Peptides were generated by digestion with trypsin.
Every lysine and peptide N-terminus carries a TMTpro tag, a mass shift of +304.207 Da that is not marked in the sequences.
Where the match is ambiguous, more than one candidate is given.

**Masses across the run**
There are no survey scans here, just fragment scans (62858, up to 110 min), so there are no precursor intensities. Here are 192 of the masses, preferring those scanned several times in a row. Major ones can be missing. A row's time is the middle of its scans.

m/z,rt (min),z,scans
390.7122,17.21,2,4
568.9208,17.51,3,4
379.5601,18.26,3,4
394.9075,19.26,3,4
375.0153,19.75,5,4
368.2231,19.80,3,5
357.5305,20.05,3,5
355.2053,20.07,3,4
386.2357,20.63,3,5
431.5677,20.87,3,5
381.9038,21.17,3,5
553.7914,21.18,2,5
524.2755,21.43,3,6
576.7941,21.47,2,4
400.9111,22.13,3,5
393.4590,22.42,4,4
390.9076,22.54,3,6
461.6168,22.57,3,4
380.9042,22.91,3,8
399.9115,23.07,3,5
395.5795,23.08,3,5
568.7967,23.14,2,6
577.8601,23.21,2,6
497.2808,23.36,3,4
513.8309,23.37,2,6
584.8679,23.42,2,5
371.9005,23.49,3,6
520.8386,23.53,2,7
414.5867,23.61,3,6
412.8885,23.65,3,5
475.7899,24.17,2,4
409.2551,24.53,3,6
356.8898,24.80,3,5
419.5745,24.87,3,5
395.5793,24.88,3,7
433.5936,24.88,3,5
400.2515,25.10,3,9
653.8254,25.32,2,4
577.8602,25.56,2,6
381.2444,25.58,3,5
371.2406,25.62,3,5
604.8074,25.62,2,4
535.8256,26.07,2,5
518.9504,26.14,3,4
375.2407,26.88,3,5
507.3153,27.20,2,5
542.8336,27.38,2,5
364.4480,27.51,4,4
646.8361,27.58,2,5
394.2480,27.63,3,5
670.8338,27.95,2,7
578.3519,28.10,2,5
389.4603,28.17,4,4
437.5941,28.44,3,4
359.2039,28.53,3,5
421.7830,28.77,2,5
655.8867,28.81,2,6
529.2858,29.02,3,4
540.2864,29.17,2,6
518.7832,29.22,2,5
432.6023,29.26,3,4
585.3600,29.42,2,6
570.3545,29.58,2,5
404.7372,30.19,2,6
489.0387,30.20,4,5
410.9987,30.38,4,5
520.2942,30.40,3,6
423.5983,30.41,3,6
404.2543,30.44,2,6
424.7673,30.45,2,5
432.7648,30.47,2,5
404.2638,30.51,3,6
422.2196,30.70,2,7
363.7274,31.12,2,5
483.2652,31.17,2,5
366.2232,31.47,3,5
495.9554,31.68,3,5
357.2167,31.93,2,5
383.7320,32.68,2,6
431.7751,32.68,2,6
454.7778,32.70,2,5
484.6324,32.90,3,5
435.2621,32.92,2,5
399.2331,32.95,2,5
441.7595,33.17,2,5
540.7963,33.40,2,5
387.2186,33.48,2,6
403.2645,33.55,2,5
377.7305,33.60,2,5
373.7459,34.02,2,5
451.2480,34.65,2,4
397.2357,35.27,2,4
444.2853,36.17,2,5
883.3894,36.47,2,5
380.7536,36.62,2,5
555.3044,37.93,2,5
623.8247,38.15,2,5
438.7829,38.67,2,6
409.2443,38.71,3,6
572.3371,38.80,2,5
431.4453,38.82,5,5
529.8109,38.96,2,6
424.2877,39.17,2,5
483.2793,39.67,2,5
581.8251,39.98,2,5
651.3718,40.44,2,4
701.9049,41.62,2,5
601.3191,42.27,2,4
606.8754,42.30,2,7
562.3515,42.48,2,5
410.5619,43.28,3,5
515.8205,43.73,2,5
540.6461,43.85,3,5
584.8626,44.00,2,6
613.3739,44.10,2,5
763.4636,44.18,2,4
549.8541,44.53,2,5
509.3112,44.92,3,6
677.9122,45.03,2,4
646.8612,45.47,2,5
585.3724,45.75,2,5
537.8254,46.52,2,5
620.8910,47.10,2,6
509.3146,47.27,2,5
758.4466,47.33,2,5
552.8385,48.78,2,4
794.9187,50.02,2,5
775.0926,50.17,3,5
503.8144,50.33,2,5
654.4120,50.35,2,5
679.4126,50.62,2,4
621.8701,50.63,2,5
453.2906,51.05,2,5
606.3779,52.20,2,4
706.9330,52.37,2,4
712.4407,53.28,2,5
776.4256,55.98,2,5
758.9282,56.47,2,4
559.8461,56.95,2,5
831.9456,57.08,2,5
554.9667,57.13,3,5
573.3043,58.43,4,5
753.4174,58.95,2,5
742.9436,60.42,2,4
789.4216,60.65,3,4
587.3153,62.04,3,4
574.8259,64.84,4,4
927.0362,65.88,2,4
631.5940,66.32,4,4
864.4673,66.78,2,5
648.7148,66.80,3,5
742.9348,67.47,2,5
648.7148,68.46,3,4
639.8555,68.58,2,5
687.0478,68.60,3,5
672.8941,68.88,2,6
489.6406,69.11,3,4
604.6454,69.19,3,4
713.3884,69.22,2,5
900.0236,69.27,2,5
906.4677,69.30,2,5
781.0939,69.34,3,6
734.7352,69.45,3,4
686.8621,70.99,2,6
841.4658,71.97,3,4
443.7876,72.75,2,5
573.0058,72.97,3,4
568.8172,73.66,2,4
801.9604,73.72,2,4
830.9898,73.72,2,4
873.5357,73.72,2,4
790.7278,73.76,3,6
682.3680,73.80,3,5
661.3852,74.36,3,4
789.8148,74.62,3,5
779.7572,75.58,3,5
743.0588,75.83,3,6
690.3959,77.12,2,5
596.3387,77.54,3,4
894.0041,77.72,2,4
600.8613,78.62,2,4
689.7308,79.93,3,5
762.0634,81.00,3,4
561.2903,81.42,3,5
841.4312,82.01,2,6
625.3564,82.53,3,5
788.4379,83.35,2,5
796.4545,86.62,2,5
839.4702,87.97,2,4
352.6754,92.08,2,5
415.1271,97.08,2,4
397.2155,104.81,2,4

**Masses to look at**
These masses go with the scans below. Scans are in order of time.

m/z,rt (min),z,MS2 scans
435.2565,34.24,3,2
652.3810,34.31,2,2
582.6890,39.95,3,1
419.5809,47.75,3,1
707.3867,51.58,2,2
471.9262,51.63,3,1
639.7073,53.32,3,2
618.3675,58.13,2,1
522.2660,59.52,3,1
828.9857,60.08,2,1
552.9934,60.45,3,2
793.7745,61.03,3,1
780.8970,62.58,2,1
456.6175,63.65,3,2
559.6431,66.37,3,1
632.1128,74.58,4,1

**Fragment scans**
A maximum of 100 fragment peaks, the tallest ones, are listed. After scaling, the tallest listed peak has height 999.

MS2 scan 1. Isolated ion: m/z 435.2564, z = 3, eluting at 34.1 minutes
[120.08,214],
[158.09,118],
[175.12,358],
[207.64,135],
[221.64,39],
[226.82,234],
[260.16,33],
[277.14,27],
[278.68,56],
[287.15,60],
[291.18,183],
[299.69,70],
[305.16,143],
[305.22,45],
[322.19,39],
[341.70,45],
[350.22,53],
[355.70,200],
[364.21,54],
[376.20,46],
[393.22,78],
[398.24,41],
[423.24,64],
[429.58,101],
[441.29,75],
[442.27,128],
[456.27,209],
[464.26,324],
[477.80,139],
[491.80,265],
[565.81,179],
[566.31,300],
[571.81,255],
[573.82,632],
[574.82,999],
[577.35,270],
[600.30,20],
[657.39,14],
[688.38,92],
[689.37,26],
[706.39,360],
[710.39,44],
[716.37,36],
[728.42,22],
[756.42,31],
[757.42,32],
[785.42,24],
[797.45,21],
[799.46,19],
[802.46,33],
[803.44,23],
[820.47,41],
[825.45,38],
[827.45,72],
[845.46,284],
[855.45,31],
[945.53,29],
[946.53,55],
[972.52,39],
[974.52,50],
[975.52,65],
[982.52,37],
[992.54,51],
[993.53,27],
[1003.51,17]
Fragment annotation:
y1+ +R: 175.12
y2+ +F: 322.19
y3+ +A: 393.22
y4+ +A: 464.26
y5+ +I: 577.35
y6+ +E: 706.39
b1+ +H: 442.27
b1++: 221.64
b2++ +R: 299.69
b3++ +E: 364.21
b5++ +IA: 456.27
b6++ +A: 491.80
y1-NH3+: 158.09
y2-NH3+: 305.16
y3-NH3+: 376.20
y6-H2O+: 688.38
y7-NH3+: 845.46
y7-NH3++: 423.24
b2-NH3++: 291.18
b3-NH3+: 710.39
b3-NH3++: 355.70
precursor-NH3+++: 429.58
immonium F: 120.08
tag ion: 305.22
Plausible peptides:
* HREIAAFR, high, 99%

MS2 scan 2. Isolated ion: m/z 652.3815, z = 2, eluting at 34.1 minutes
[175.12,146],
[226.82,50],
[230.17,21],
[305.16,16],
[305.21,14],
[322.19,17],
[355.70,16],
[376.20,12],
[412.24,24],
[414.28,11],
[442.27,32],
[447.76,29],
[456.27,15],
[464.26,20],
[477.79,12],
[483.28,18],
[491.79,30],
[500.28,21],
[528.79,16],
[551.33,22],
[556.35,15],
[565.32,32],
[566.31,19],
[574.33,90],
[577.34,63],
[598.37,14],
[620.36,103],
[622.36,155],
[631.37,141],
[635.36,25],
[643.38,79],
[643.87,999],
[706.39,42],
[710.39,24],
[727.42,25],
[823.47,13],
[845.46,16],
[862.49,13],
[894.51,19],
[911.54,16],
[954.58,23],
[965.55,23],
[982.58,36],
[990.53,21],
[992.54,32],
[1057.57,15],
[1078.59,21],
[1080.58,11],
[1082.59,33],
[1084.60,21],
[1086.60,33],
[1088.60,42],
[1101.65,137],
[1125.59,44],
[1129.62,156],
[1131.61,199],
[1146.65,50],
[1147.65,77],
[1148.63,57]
The same neutral mass as scan 1, at another charge and at about the same time. Shared peaks include that scan's b1+, b5++, b6++, y1+, y2+, y4+, y5+ and y6+.
Fragment annotation:
y1+ +R: 175.12
y2+ +F: 322.19
y4+ +AA: 464.26
y5+ +I: 577.34
y6+ +E: 706.39
y7+ +R: 862.49
b1+ +H: 442.27
b2+ +R: 598.37
b3+ +E: 727.42
b5+ +IA: 911.54
b5++: 456.27
b6+ +A: 982.58
b6++: 491.79
b7++ +F: 565.32
y2-NH3+: 305.16
y3-NH3+: 376.20
y7-NH3+: 845.46
b3-NH3+: 710.39
b4-NH3+: 823.47
b4-NH3++: 412.24
b5-NH3+: 894.51
b5-NH3++: 447.76
b6-NH3+: 965.55
b6-NH3++: 483.28
a1+: 414.28
a6+: 954.58
precursor-H2O++: 643.38
precursor-NH3++: 643.87
tag ion: 305.21
Plausible peptides:
* HREIAAFR, high, 99%

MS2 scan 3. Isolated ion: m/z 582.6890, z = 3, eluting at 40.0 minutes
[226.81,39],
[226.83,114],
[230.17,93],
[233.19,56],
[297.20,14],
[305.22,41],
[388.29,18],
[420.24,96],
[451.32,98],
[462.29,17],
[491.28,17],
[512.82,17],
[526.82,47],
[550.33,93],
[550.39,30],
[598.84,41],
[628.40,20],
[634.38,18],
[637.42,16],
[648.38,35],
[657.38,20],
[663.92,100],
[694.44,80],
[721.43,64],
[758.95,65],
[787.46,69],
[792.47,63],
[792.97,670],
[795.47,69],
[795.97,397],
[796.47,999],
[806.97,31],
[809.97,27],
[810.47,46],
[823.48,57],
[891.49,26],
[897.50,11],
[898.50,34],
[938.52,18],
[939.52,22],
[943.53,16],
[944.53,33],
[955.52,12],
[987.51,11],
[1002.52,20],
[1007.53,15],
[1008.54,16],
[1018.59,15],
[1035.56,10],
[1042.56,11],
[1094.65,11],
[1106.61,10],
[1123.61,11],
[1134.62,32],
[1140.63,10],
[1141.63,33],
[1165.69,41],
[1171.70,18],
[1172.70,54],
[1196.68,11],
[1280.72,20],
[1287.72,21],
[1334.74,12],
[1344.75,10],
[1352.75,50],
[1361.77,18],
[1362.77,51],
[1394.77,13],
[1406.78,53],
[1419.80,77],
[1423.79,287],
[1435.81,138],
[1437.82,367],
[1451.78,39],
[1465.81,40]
Fragment annotation:
y1+ +K: 451.32
y2+ +V: 550.39
y3+ +S: 637.42
y4+ +G: 694.44
y5+ +E: 823.48
y6++ +K: 628.40
y7++ +A: 663.92
b1+ +D: 420.24
b2+ +A: 491.28
b3++ +K: 462.29
b4++ +E: 526.82
b6+ +GS: 1196.68
b6++: 598.84
b7++ +V: 648.38
tag ion: 305.22
Plausible peptides:
* DAKEGSVK, fairly high, 90%

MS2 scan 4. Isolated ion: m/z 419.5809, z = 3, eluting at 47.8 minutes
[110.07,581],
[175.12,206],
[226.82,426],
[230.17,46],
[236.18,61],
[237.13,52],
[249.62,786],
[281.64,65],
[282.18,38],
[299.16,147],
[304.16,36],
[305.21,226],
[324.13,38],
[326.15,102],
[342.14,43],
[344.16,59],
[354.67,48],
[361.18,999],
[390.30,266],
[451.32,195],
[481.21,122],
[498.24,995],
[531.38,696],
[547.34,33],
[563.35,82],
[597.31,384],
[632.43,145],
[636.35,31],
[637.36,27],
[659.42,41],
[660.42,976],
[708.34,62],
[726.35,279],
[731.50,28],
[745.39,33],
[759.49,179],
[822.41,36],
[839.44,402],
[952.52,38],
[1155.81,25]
Fragment annotation:
y1+ +R: 175.12
y2+ +E: 304.16
y3+ +G: 361.18
y4+ +H: 498.24
y4++: 249.62
y5+ +V: 597.31
y5++: 299.16
y6+ +E: 726.35
y7+ +L: 839.44
b2+ +IL: 531.38
b3+ +E: 660.42
b4+ +V: 759.49
y3-NH3+: 344.16
y4-NH3+: 481.21
y6-H2O+: 708.34
y6-H2O++: 354.67
y7-NH3+: 822.41
a1+: 390.30
a3+: 632.43
a4+: 731.50
int. VH: 237.13
int. HGE: 324.13
immonium H: 110.07
tag ion: 305.21
Plausible peptides:
* ILEVHGER, high, 99%

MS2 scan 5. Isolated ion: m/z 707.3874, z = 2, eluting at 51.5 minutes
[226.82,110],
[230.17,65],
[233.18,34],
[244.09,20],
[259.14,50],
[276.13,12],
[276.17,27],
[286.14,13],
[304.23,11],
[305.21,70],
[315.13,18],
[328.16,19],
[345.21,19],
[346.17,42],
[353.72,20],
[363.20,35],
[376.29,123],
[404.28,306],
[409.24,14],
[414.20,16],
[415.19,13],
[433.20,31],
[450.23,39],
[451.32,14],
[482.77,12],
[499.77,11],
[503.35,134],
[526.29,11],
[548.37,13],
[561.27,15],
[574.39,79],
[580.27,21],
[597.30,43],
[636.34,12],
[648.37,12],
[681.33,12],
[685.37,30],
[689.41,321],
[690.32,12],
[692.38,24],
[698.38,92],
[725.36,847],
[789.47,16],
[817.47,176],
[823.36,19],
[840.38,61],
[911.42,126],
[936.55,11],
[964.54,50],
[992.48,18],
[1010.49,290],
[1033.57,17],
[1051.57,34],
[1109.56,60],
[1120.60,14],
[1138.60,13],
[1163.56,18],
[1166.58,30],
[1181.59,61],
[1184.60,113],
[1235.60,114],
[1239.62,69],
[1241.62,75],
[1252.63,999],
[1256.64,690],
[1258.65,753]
Fragment annotation:
y2+ +TR: 276.17
y3+ +S: 363.20
y4+ +S: 450.23
y5+ +F: 597.30
y6+ +Q: 725.36
y7+ +D: 840.38
y8+ +A: 911.42
y9+ +V: 1010.49
b1+ +V: 404.28
b2+ +V: 503.35
b3+ +A: 574.39
b4+ +D: 689.41
b5+ +Q: 817.47
b6+ +F: 964.54
b7+ +S: 1051.57
b8+ +S: 1138.60
y2-NH3+: 259.14
y3-NH3+: 346.17
y4-NH3+: 433.20
y5-NH3+: 580.27
y7-NH3+: 823.36
y9-H2O+: 992.48
b7-H2O+: 1033.57
b8-H2O+: 1120.60
a1+: 376.29
a5+: 789.47
a6+: 936.55
precursor-H2O++: 698.38
int. DQ: 244.09
int. QF: 276.13
int. VAD: 286.14
int. ADQ: 315.13
int. VADQ: 414.20
tag ion: 305.21
Plausible peptides:
* VVADQFSSTR, high, 99%

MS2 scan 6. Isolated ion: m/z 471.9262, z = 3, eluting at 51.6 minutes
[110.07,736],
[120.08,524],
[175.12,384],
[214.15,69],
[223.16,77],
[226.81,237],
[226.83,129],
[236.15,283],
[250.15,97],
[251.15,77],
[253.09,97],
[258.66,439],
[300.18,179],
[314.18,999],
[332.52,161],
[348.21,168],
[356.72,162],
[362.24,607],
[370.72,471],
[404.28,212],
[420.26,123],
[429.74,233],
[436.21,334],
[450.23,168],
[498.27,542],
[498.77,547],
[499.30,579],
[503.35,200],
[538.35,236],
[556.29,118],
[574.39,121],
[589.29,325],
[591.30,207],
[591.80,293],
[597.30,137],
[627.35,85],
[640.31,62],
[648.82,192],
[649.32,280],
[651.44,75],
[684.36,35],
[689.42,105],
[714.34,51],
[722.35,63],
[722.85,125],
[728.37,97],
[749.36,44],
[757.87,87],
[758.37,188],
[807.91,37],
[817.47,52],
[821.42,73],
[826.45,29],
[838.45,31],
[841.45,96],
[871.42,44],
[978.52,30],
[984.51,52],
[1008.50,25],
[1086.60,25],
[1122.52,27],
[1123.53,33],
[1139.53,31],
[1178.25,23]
Same neutral mass as scan 5, at another charge and at about the same time. Shared peaks include that scan's b1+, b2+, b3+, b4+, b5+, y4+ and y5+.
Fragment annotation:
y1+ +R: 175.12
y4+ +SST: 450.23
y5+ +F: 597.30
b1+ +V: 404.28
b2+ +V: 503.35
b3+ +A: 574.39
b4+ +D: 689.42
b5+ +Q: 817.47
immonium F: 120.08
Plausible peptides:
* VVADQFSSTR, high, 99%

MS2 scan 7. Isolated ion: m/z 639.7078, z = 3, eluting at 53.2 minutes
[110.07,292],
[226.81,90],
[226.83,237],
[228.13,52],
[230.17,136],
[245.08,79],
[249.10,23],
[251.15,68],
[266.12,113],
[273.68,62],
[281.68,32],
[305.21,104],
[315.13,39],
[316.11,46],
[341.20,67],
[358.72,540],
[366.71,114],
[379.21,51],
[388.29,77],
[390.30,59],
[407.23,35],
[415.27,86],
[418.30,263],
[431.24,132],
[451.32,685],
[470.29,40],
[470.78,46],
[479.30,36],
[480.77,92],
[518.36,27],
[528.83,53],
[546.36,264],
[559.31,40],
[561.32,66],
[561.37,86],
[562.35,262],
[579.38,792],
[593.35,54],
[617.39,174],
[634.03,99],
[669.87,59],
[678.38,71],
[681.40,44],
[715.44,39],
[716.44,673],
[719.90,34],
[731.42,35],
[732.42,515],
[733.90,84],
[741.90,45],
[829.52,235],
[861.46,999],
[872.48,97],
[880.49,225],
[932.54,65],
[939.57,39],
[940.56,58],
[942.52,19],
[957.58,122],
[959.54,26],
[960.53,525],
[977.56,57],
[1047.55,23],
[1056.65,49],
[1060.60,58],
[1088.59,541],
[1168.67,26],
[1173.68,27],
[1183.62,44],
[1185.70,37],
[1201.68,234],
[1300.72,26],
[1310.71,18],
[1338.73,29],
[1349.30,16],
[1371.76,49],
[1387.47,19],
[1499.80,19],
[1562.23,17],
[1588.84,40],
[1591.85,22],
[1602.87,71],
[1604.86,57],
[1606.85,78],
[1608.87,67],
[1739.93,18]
Fragment annotation:
y1+ +K: 451.32
y2+ +Q: 579.38
y3+ +H: 716.44
y3++: 358.72
y4+ +L: 829.52
y4++: 415.27
y5+ +Q: 957.58
y5++: 479.30
y6+ +V: 1056.65
y6++: 528.83
y7+ +E: 1185.70
y7++: 593.35
y8+ +D: 1300.72
y9+ +A: 1371.76
y10+ +Q: 1499.80
b1+ +L: 418.30
b2+ +Q: 546.36
b3+ +A: 617.39
b4+ +D: 732.42
b5+ +E: 861.46
b6+ +V: 960.53
b7+ +Q: 1088.59
b8+ +L: 1201.68
b9+ +H: 1338.73
b9++: 669.87
b10++ +Q: 733.90
y2-H2O+: 561.37
y2-NH3+: 562.35
y2-NH3++: 281.68
y5-NH3+: 940.56
y5-NH3++: 470.78
y7-NH3+: 1168.67
y10-NH3++: 741.90
b6-H2O+: 942.52
a1+: 390.30
a2+: 518.36
a6+: 932.54
a7+: 1060.60
a8+: 1173.68
precursor-NH3+++: 634.03
int. VQ: 228.13
int. DE: 245.08
int. LH: 251.15
int. HQ: 266.12
int. QAD: 315.13
int. ADE: 316.11
int. QLH: 379.21
immonium H: 110.07
tag ion: 305.21
Plausible peptides:
* LQADEVQLHQK, high, 99%

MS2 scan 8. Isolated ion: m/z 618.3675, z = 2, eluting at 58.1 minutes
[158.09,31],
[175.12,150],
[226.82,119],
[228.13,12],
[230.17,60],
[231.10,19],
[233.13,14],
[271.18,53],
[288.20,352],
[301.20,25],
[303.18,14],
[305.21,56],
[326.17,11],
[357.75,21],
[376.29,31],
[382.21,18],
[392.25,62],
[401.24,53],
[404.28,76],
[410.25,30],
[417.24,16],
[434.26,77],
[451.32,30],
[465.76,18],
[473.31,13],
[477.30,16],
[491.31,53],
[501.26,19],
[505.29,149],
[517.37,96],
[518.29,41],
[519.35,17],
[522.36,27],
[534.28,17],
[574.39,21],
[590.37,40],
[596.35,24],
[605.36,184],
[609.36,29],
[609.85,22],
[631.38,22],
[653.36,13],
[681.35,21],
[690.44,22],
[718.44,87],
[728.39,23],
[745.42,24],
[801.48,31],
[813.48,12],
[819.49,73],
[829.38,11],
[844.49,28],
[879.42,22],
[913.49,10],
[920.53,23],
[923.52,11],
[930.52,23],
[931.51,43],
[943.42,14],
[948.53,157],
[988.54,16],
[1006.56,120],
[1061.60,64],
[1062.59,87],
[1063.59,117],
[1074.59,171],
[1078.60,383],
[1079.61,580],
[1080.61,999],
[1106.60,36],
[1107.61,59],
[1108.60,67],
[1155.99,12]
Fragment annotation:
y1+ +R: 175.12
y2+ +L: 288.20
y3+ +E: 417.24
y4+ +T: 518.29
y5+ +I: 631.38
y6+ +N: 745.42
y7+ +V: 844.49
b1+ +S: 392.25
b2+ +V: 491.31
b3+ +N: 605.36
b4+ +I: 718.44
b5+ +T: 819.49
b6+ +E: 948.53
y1-NH3+: 158.09
y2-NH3+: 271.18
y4-NH3+: 501.26
y6-NH3+: 728.39
b2-H2O+: 473.31
b5-H2O+: 801.48
b6-H2O+: 930.52
b6-NH3+: 931.51
a4+: 690.44
a6+: 920.53
precursor-H2O++: 609.36
precursor-NH3++: 609.85
tag ion: 305.21
Plausible peptides:
* SVNITELR, high, 99%

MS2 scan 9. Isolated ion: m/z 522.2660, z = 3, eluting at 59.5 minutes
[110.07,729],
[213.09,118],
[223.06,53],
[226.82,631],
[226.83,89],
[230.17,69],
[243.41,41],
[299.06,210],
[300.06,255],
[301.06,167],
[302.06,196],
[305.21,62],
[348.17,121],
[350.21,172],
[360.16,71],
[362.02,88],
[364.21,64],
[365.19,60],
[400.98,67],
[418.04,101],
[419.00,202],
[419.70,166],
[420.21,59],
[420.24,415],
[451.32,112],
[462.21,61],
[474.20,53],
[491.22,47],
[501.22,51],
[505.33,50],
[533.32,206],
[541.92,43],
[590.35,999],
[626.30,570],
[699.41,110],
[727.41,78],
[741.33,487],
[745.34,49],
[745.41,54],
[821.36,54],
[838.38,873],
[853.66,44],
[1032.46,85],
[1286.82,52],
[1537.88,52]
Fragment annotation:
y2+ +W(+3.99)R: 365.19
y4+ +FN: 626.30
y5+ +D: 741.33
y6+ +P: 838.38
y6++: 419.70
y8+ +GH: 1032.46
b1+ +D: 420.24
b2+ +L: 533.32
b3+ +G: 590.35
b4+ +H: 727.41
b4++: 364.21
y2-NH3+: 348.17
y3-NH3+: 462.21
y6-NH3+: 821.36
a2+: 505.33
a4+: 699.41
int. PD: 213.09
int. PDF: 360.16
int. PDFN: 474.20
immonium H: 110.07
tag ion: 305.21
Plausible peptides:
* DLGHPDFNW(+3.99)R, fairly high, 90%

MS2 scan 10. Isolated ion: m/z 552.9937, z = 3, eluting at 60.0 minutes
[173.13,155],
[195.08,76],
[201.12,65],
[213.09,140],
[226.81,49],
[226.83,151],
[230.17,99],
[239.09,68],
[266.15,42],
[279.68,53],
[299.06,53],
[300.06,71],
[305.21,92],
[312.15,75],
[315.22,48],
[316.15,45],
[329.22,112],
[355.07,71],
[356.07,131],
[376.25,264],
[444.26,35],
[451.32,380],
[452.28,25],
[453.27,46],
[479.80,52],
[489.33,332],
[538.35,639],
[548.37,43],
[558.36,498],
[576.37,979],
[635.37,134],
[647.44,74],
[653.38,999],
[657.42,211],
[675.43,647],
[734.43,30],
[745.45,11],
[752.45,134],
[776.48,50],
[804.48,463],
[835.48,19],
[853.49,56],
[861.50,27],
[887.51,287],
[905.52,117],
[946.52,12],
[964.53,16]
Fragment annotation:
y1+ +K: 451.32
y2+ +S: 538.35
y3+ +D: 653.38
y4+ +V: 752.45
y5+ +T: 853.49
b1+ +A: 376.25
b2+ +L: 489.33
b3+ +S: 576.37
b4+ +V: 675.43
b5+ +E: 804.48
b6+ +T: 905.52
y3-H2O+: 635.37
y4-H2O+: 734.43
y5-H2O+: 835.48
y6-H2O+: 964.53
b3-H2O+: 558.36
b4-H2O+: 657.42
b6-H2O+: 887.51
a3+: 548.37
a4+: 647.44
a5+: 776.48
int. LS-CO: 173.13
int. LS: 201.12
int. SVE: 316.15
tag ion: 305.21
Plausible peptides:
* ALSVETVDSK, high, 99%

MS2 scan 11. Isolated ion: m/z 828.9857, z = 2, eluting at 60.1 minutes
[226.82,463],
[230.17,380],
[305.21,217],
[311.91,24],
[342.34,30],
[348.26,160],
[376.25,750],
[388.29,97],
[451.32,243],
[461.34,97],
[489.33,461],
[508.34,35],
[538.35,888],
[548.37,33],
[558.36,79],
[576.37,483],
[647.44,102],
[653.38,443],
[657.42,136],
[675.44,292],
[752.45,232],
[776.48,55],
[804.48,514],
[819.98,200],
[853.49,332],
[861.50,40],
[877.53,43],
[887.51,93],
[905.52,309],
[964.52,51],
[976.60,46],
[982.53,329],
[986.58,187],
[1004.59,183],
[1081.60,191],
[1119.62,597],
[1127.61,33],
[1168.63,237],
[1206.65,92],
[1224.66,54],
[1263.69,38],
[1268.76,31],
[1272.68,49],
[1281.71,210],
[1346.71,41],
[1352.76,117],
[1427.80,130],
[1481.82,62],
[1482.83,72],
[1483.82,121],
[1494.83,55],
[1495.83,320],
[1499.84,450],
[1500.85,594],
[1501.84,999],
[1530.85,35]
The same neutral mass as scan 10, in a different charge state and at about the same time. The peaks in common include scan 10's b4+, b5+, b6+, y1+, y2+, y3+, y4+ and y5+.
Fragment annotation:
y1+ +K: 451.32
y2+ +S: 538.35
y3+ +D: 653.38
y4+ +V: 752.45
y5+ +T: 853.49
y6+ +E: 982.53
y7+ +V: 1081.60
y8+ +S: 1168.63
y9+ +L: 1281.71
b1+ +A: 376.25
b2+ +L: 489.33
b3+ +S: 576.37
b4+ +V: 675.44
b5+ +E: 804.48
b6+ +T: 905.52
b7+ +V: 1004.59
b8+ +D: 1119.62
b9+ +S: 1206.65
y6-H2O+: 964.52
b3-H2O+: 558.36
b4-H2O+: 657.42
b6-H2O+: 887.51
b7-H2O+: 986.58
a1+: 348.26
a2+: 461.34
a3+: 548.37
a4+: 647.44
a5+: 776.48
a6+: 877.53
a7+: 976.60
precursor-H2O++: 819.98
tag ion: 305.21
Plausible peptides:
* ALSVETVDSK, high, 99%

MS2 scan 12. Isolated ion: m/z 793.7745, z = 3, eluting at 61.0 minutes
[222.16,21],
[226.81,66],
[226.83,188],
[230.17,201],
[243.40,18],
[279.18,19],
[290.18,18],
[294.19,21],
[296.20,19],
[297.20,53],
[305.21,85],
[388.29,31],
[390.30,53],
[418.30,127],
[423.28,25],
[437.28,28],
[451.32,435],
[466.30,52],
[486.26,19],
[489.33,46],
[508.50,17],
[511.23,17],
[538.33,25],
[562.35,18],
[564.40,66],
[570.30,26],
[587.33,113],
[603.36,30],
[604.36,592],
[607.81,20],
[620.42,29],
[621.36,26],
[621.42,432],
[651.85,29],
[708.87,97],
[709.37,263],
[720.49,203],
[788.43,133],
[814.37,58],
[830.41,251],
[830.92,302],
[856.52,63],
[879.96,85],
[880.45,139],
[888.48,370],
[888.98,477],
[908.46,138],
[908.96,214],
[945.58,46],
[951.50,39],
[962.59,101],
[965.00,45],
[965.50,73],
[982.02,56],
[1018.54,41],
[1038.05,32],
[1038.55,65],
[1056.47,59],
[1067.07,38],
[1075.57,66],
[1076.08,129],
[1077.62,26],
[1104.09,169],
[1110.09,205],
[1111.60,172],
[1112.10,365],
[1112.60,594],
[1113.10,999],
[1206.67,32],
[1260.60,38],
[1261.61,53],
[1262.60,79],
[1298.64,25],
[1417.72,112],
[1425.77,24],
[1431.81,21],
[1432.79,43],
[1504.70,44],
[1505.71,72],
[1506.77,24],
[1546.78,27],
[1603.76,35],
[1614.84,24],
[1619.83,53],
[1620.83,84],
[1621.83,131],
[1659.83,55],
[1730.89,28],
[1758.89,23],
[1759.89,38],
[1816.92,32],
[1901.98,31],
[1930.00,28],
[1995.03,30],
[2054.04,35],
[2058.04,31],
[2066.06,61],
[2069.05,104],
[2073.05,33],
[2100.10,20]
Fragment annotation:
y1+ +K: 451.32
y2+ +I: 564.40
y3+ +G: 621.42
y4+ +V: 720.49
y6+ +QN: 962.59
y7+ +D: 1077.62
y8+ +E: 1206.67
y11+ +GQN(+0.98): 1506.77
y13++ +LR: 888.48
b1+ +L: 418.30
b2+ +A: 489.33
b3+ +D: 604.36
b5++ +LR: 437.28
b8++ +GQN(+0.98): 587.33
b9++ +E: 651.85
b10+ +D: 1417.72
b10++: 709.37
b12+ +QN: 1659.83
b12++: 830.41
b13+ +V: 1758.89
b13++: 879.96
b14++ +G: 908.46
b15++ +I: 965.00
y6-NH3+: 945.58
b5-NH3+: 856.52
a1+: 390.30
a13+: 1730.89
tag ion: 305.21
b12++ isotope: 830.92
b13++ isotope: 880.45
y13++ isotope: 888.98
b14++ isotope: 908.96
b15++ isotope: 965.50
b13+ isotope: 1759.89
Plausible peptides:
* LADLRGQN(+0.98)EDQNVGIK, medium, 65%
* LADLRGQ(+0.98)NEDQNVGIK, very low, 35%

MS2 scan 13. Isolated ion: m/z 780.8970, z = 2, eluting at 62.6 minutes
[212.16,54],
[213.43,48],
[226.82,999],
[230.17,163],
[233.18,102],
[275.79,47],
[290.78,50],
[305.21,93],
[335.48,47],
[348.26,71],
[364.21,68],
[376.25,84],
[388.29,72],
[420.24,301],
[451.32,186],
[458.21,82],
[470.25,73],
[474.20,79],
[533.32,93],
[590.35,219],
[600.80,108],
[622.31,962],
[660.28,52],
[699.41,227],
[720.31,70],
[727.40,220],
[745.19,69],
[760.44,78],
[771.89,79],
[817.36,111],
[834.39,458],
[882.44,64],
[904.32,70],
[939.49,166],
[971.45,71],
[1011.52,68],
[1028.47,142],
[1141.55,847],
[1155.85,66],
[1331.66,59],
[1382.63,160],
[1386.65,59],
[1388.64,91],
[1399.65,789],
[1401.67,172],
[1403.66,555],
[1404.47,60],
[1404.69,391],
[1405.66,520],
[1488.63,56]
Against scan 9, the neutral mass is about 4.00 Da lighter. Shared peaks include that scan's b1+, b2+, b3+ and b4+. Moved by the same mass: that scan's y4+ to 622.31, y6+ to 834.39, y8+ to 1028.47.
Fragment annotation:
y4+: 622.31
y6+ +PD: 834.39
y7+ +H: 971.45
y8+ +G: 1028.47
y9+ +L: 1141.55
b1+ +D: 420.24
b2+ +L: 533.32
b3+ +G: 590.35
b4+ +H: 727.40
b6+ +PD: 939.49
b6++: 470.25
b8++ +FN: 600.80
y3-NH3+: 458.21
y5-NH3+: 720.31
y6-NH3+: 817.36
a4+: 699.41
precursor-H2O++: 771.89
int. PDFN: 474.20
int. PDFNW: 660.28
tag ion: 305.21
Plausible peptides:
* DLGHPDFNWR, high, 99%

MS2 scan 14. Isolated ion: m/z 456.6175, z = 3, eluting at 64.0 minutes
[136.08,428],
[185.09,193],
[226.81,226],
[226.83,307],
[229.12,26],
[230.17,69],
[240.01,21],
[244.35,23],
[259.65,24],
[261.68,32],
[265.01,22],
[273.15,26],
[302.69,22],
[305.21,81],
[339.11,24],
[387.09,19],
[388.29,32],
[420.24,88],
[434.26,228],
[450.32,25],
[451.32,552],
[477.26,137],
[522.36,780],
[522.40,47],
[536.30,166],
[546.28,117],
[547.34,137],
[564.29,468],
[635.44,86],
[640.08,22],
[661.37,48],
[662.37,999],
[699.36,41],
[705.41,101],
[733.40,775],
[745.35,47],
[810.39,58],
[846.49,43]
Fragment annotation:
y1+ +K: 451.32
y2+ +A: 522.36
y2++: 261.68
y3+ +L: 635.44
b1+ +E: 434.26
b2+ +L: 547.34
b3+ +D: 662.37
b4+ +A: 733.40
b5+ +L: 846.49
a4+: 705.41
int. LD: 229.12
tag ion: 305.21
Plausible peptides:
* ELDALAK, fairly high, 95%

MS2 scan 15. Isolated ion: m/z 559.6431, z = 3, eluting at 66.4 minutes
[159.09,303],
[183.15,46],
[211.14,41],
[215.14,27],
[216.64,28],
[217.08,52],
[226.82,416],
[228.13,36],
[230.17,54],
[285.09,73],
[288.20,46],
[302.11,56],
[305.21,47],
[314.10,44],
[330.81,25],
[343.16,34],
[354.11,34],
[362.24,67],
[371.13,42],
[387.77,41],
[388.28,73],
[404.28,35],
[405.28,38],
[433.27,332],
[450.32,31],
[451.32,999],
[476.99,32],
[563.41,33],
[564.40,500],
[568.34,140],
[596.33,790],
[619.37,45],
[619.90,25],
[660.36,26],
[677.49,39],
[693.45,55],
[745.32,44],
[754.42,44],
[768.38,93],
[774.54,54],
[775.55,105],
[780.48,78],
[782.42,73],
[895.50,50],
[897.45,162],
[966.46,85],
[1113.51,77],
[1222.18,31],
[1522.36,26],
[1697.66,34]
Fragment annotation:
y1+ +K: 451.32
y2+ +I: 564.40
y3+ +E: 693.45
y4+ +S: 780.48
y5+ +D: 895.50
b1+ +G: 362.24
b2+ +A: 433.27
b3+ +Y: 596.33
b4+ +W: 782.42
b5+ +D: 897.45
b7+ +SE: 1113.51
b6-H2O+: 966.46
a2+: 405.28
a3+: 568.34
a4+: 754.42
int. SE: 217.08
int. WD: 302.11
immonium W: 159.09
tag ion: 305.21
Plausible peptides:
* GAYWDSEIK, high, 99%

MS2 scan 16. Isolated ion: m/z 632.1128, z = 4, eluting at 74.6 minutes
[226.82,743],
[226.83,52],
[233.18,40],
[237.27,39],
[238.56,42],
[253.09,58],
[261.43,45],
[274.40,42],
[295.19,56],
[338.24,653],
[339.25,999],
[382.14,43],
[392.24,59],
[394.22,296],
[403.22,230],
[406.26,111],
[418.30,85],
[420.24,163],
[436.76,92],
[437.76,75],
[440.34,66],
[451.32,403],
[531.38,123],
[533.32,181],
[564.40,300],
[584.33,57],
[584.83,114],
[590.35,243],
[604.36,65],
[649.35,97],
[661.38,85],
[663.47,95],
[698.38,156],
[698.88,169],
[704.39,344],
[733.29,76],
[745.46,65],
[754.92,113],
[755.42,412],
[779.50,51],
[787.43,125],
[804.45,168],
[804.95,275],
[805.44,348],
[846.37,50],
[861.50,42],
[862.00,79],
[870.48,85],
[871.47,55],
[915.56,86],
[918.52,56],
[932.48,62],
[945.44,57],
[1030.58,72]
Fragment annotation:
y1+ +K: 451.32
y2+ +I: 564.40
y3+ +V: 663.47
y5+ +HD: 915.56
y6+ +D: 1030.58
y7++ +H: 584.33
y9++ +VE: 698.38
y10++ +I: 754.92
y11++ +V: 804.45
b1+ +D: 420.24
b2+ +L: 533.32
b3+ +G: 590.35
b4+ +N: 704.39
b5+ +T: 805.44
b6+ +L: 918.52
b5-H2O+: 787.43
a1+: 392.24
int. EHD: 382.14
y9++ isotope: 698.88
y11++ isotope: 804.95
Plausible peptides:
* DLGNTLVIVEHDHDVIK, high, 99%

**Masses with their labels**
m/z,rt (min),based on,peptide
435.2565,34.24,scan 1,HREIAAFR
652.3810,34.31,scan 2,HREIAAFR
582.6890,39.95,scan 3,DAKEGSVK
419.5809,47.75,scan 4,ILEVHGER
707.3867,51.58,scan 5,VVADQFSSTR
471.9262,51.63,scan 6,VVADQFSSTR
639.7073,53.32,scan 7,LQADEVQLHQK
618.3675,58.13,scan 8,SVNITELR
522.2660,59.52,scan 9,DLGHPDFNW(+3.99)R
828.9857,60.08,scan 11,ALSVETVDSK
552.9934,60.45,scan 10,ALSVETVDSK
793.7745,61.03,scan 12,LADLRGQN(+0.98)EDQNVGIK (site uncertain)
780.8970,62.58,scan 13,DLGHPDFNWR
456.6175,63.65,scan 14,ELDALAK
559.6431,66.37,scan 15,GAYWDSEIK
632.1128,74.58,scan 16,DLGNTLVIVEHDHDVIK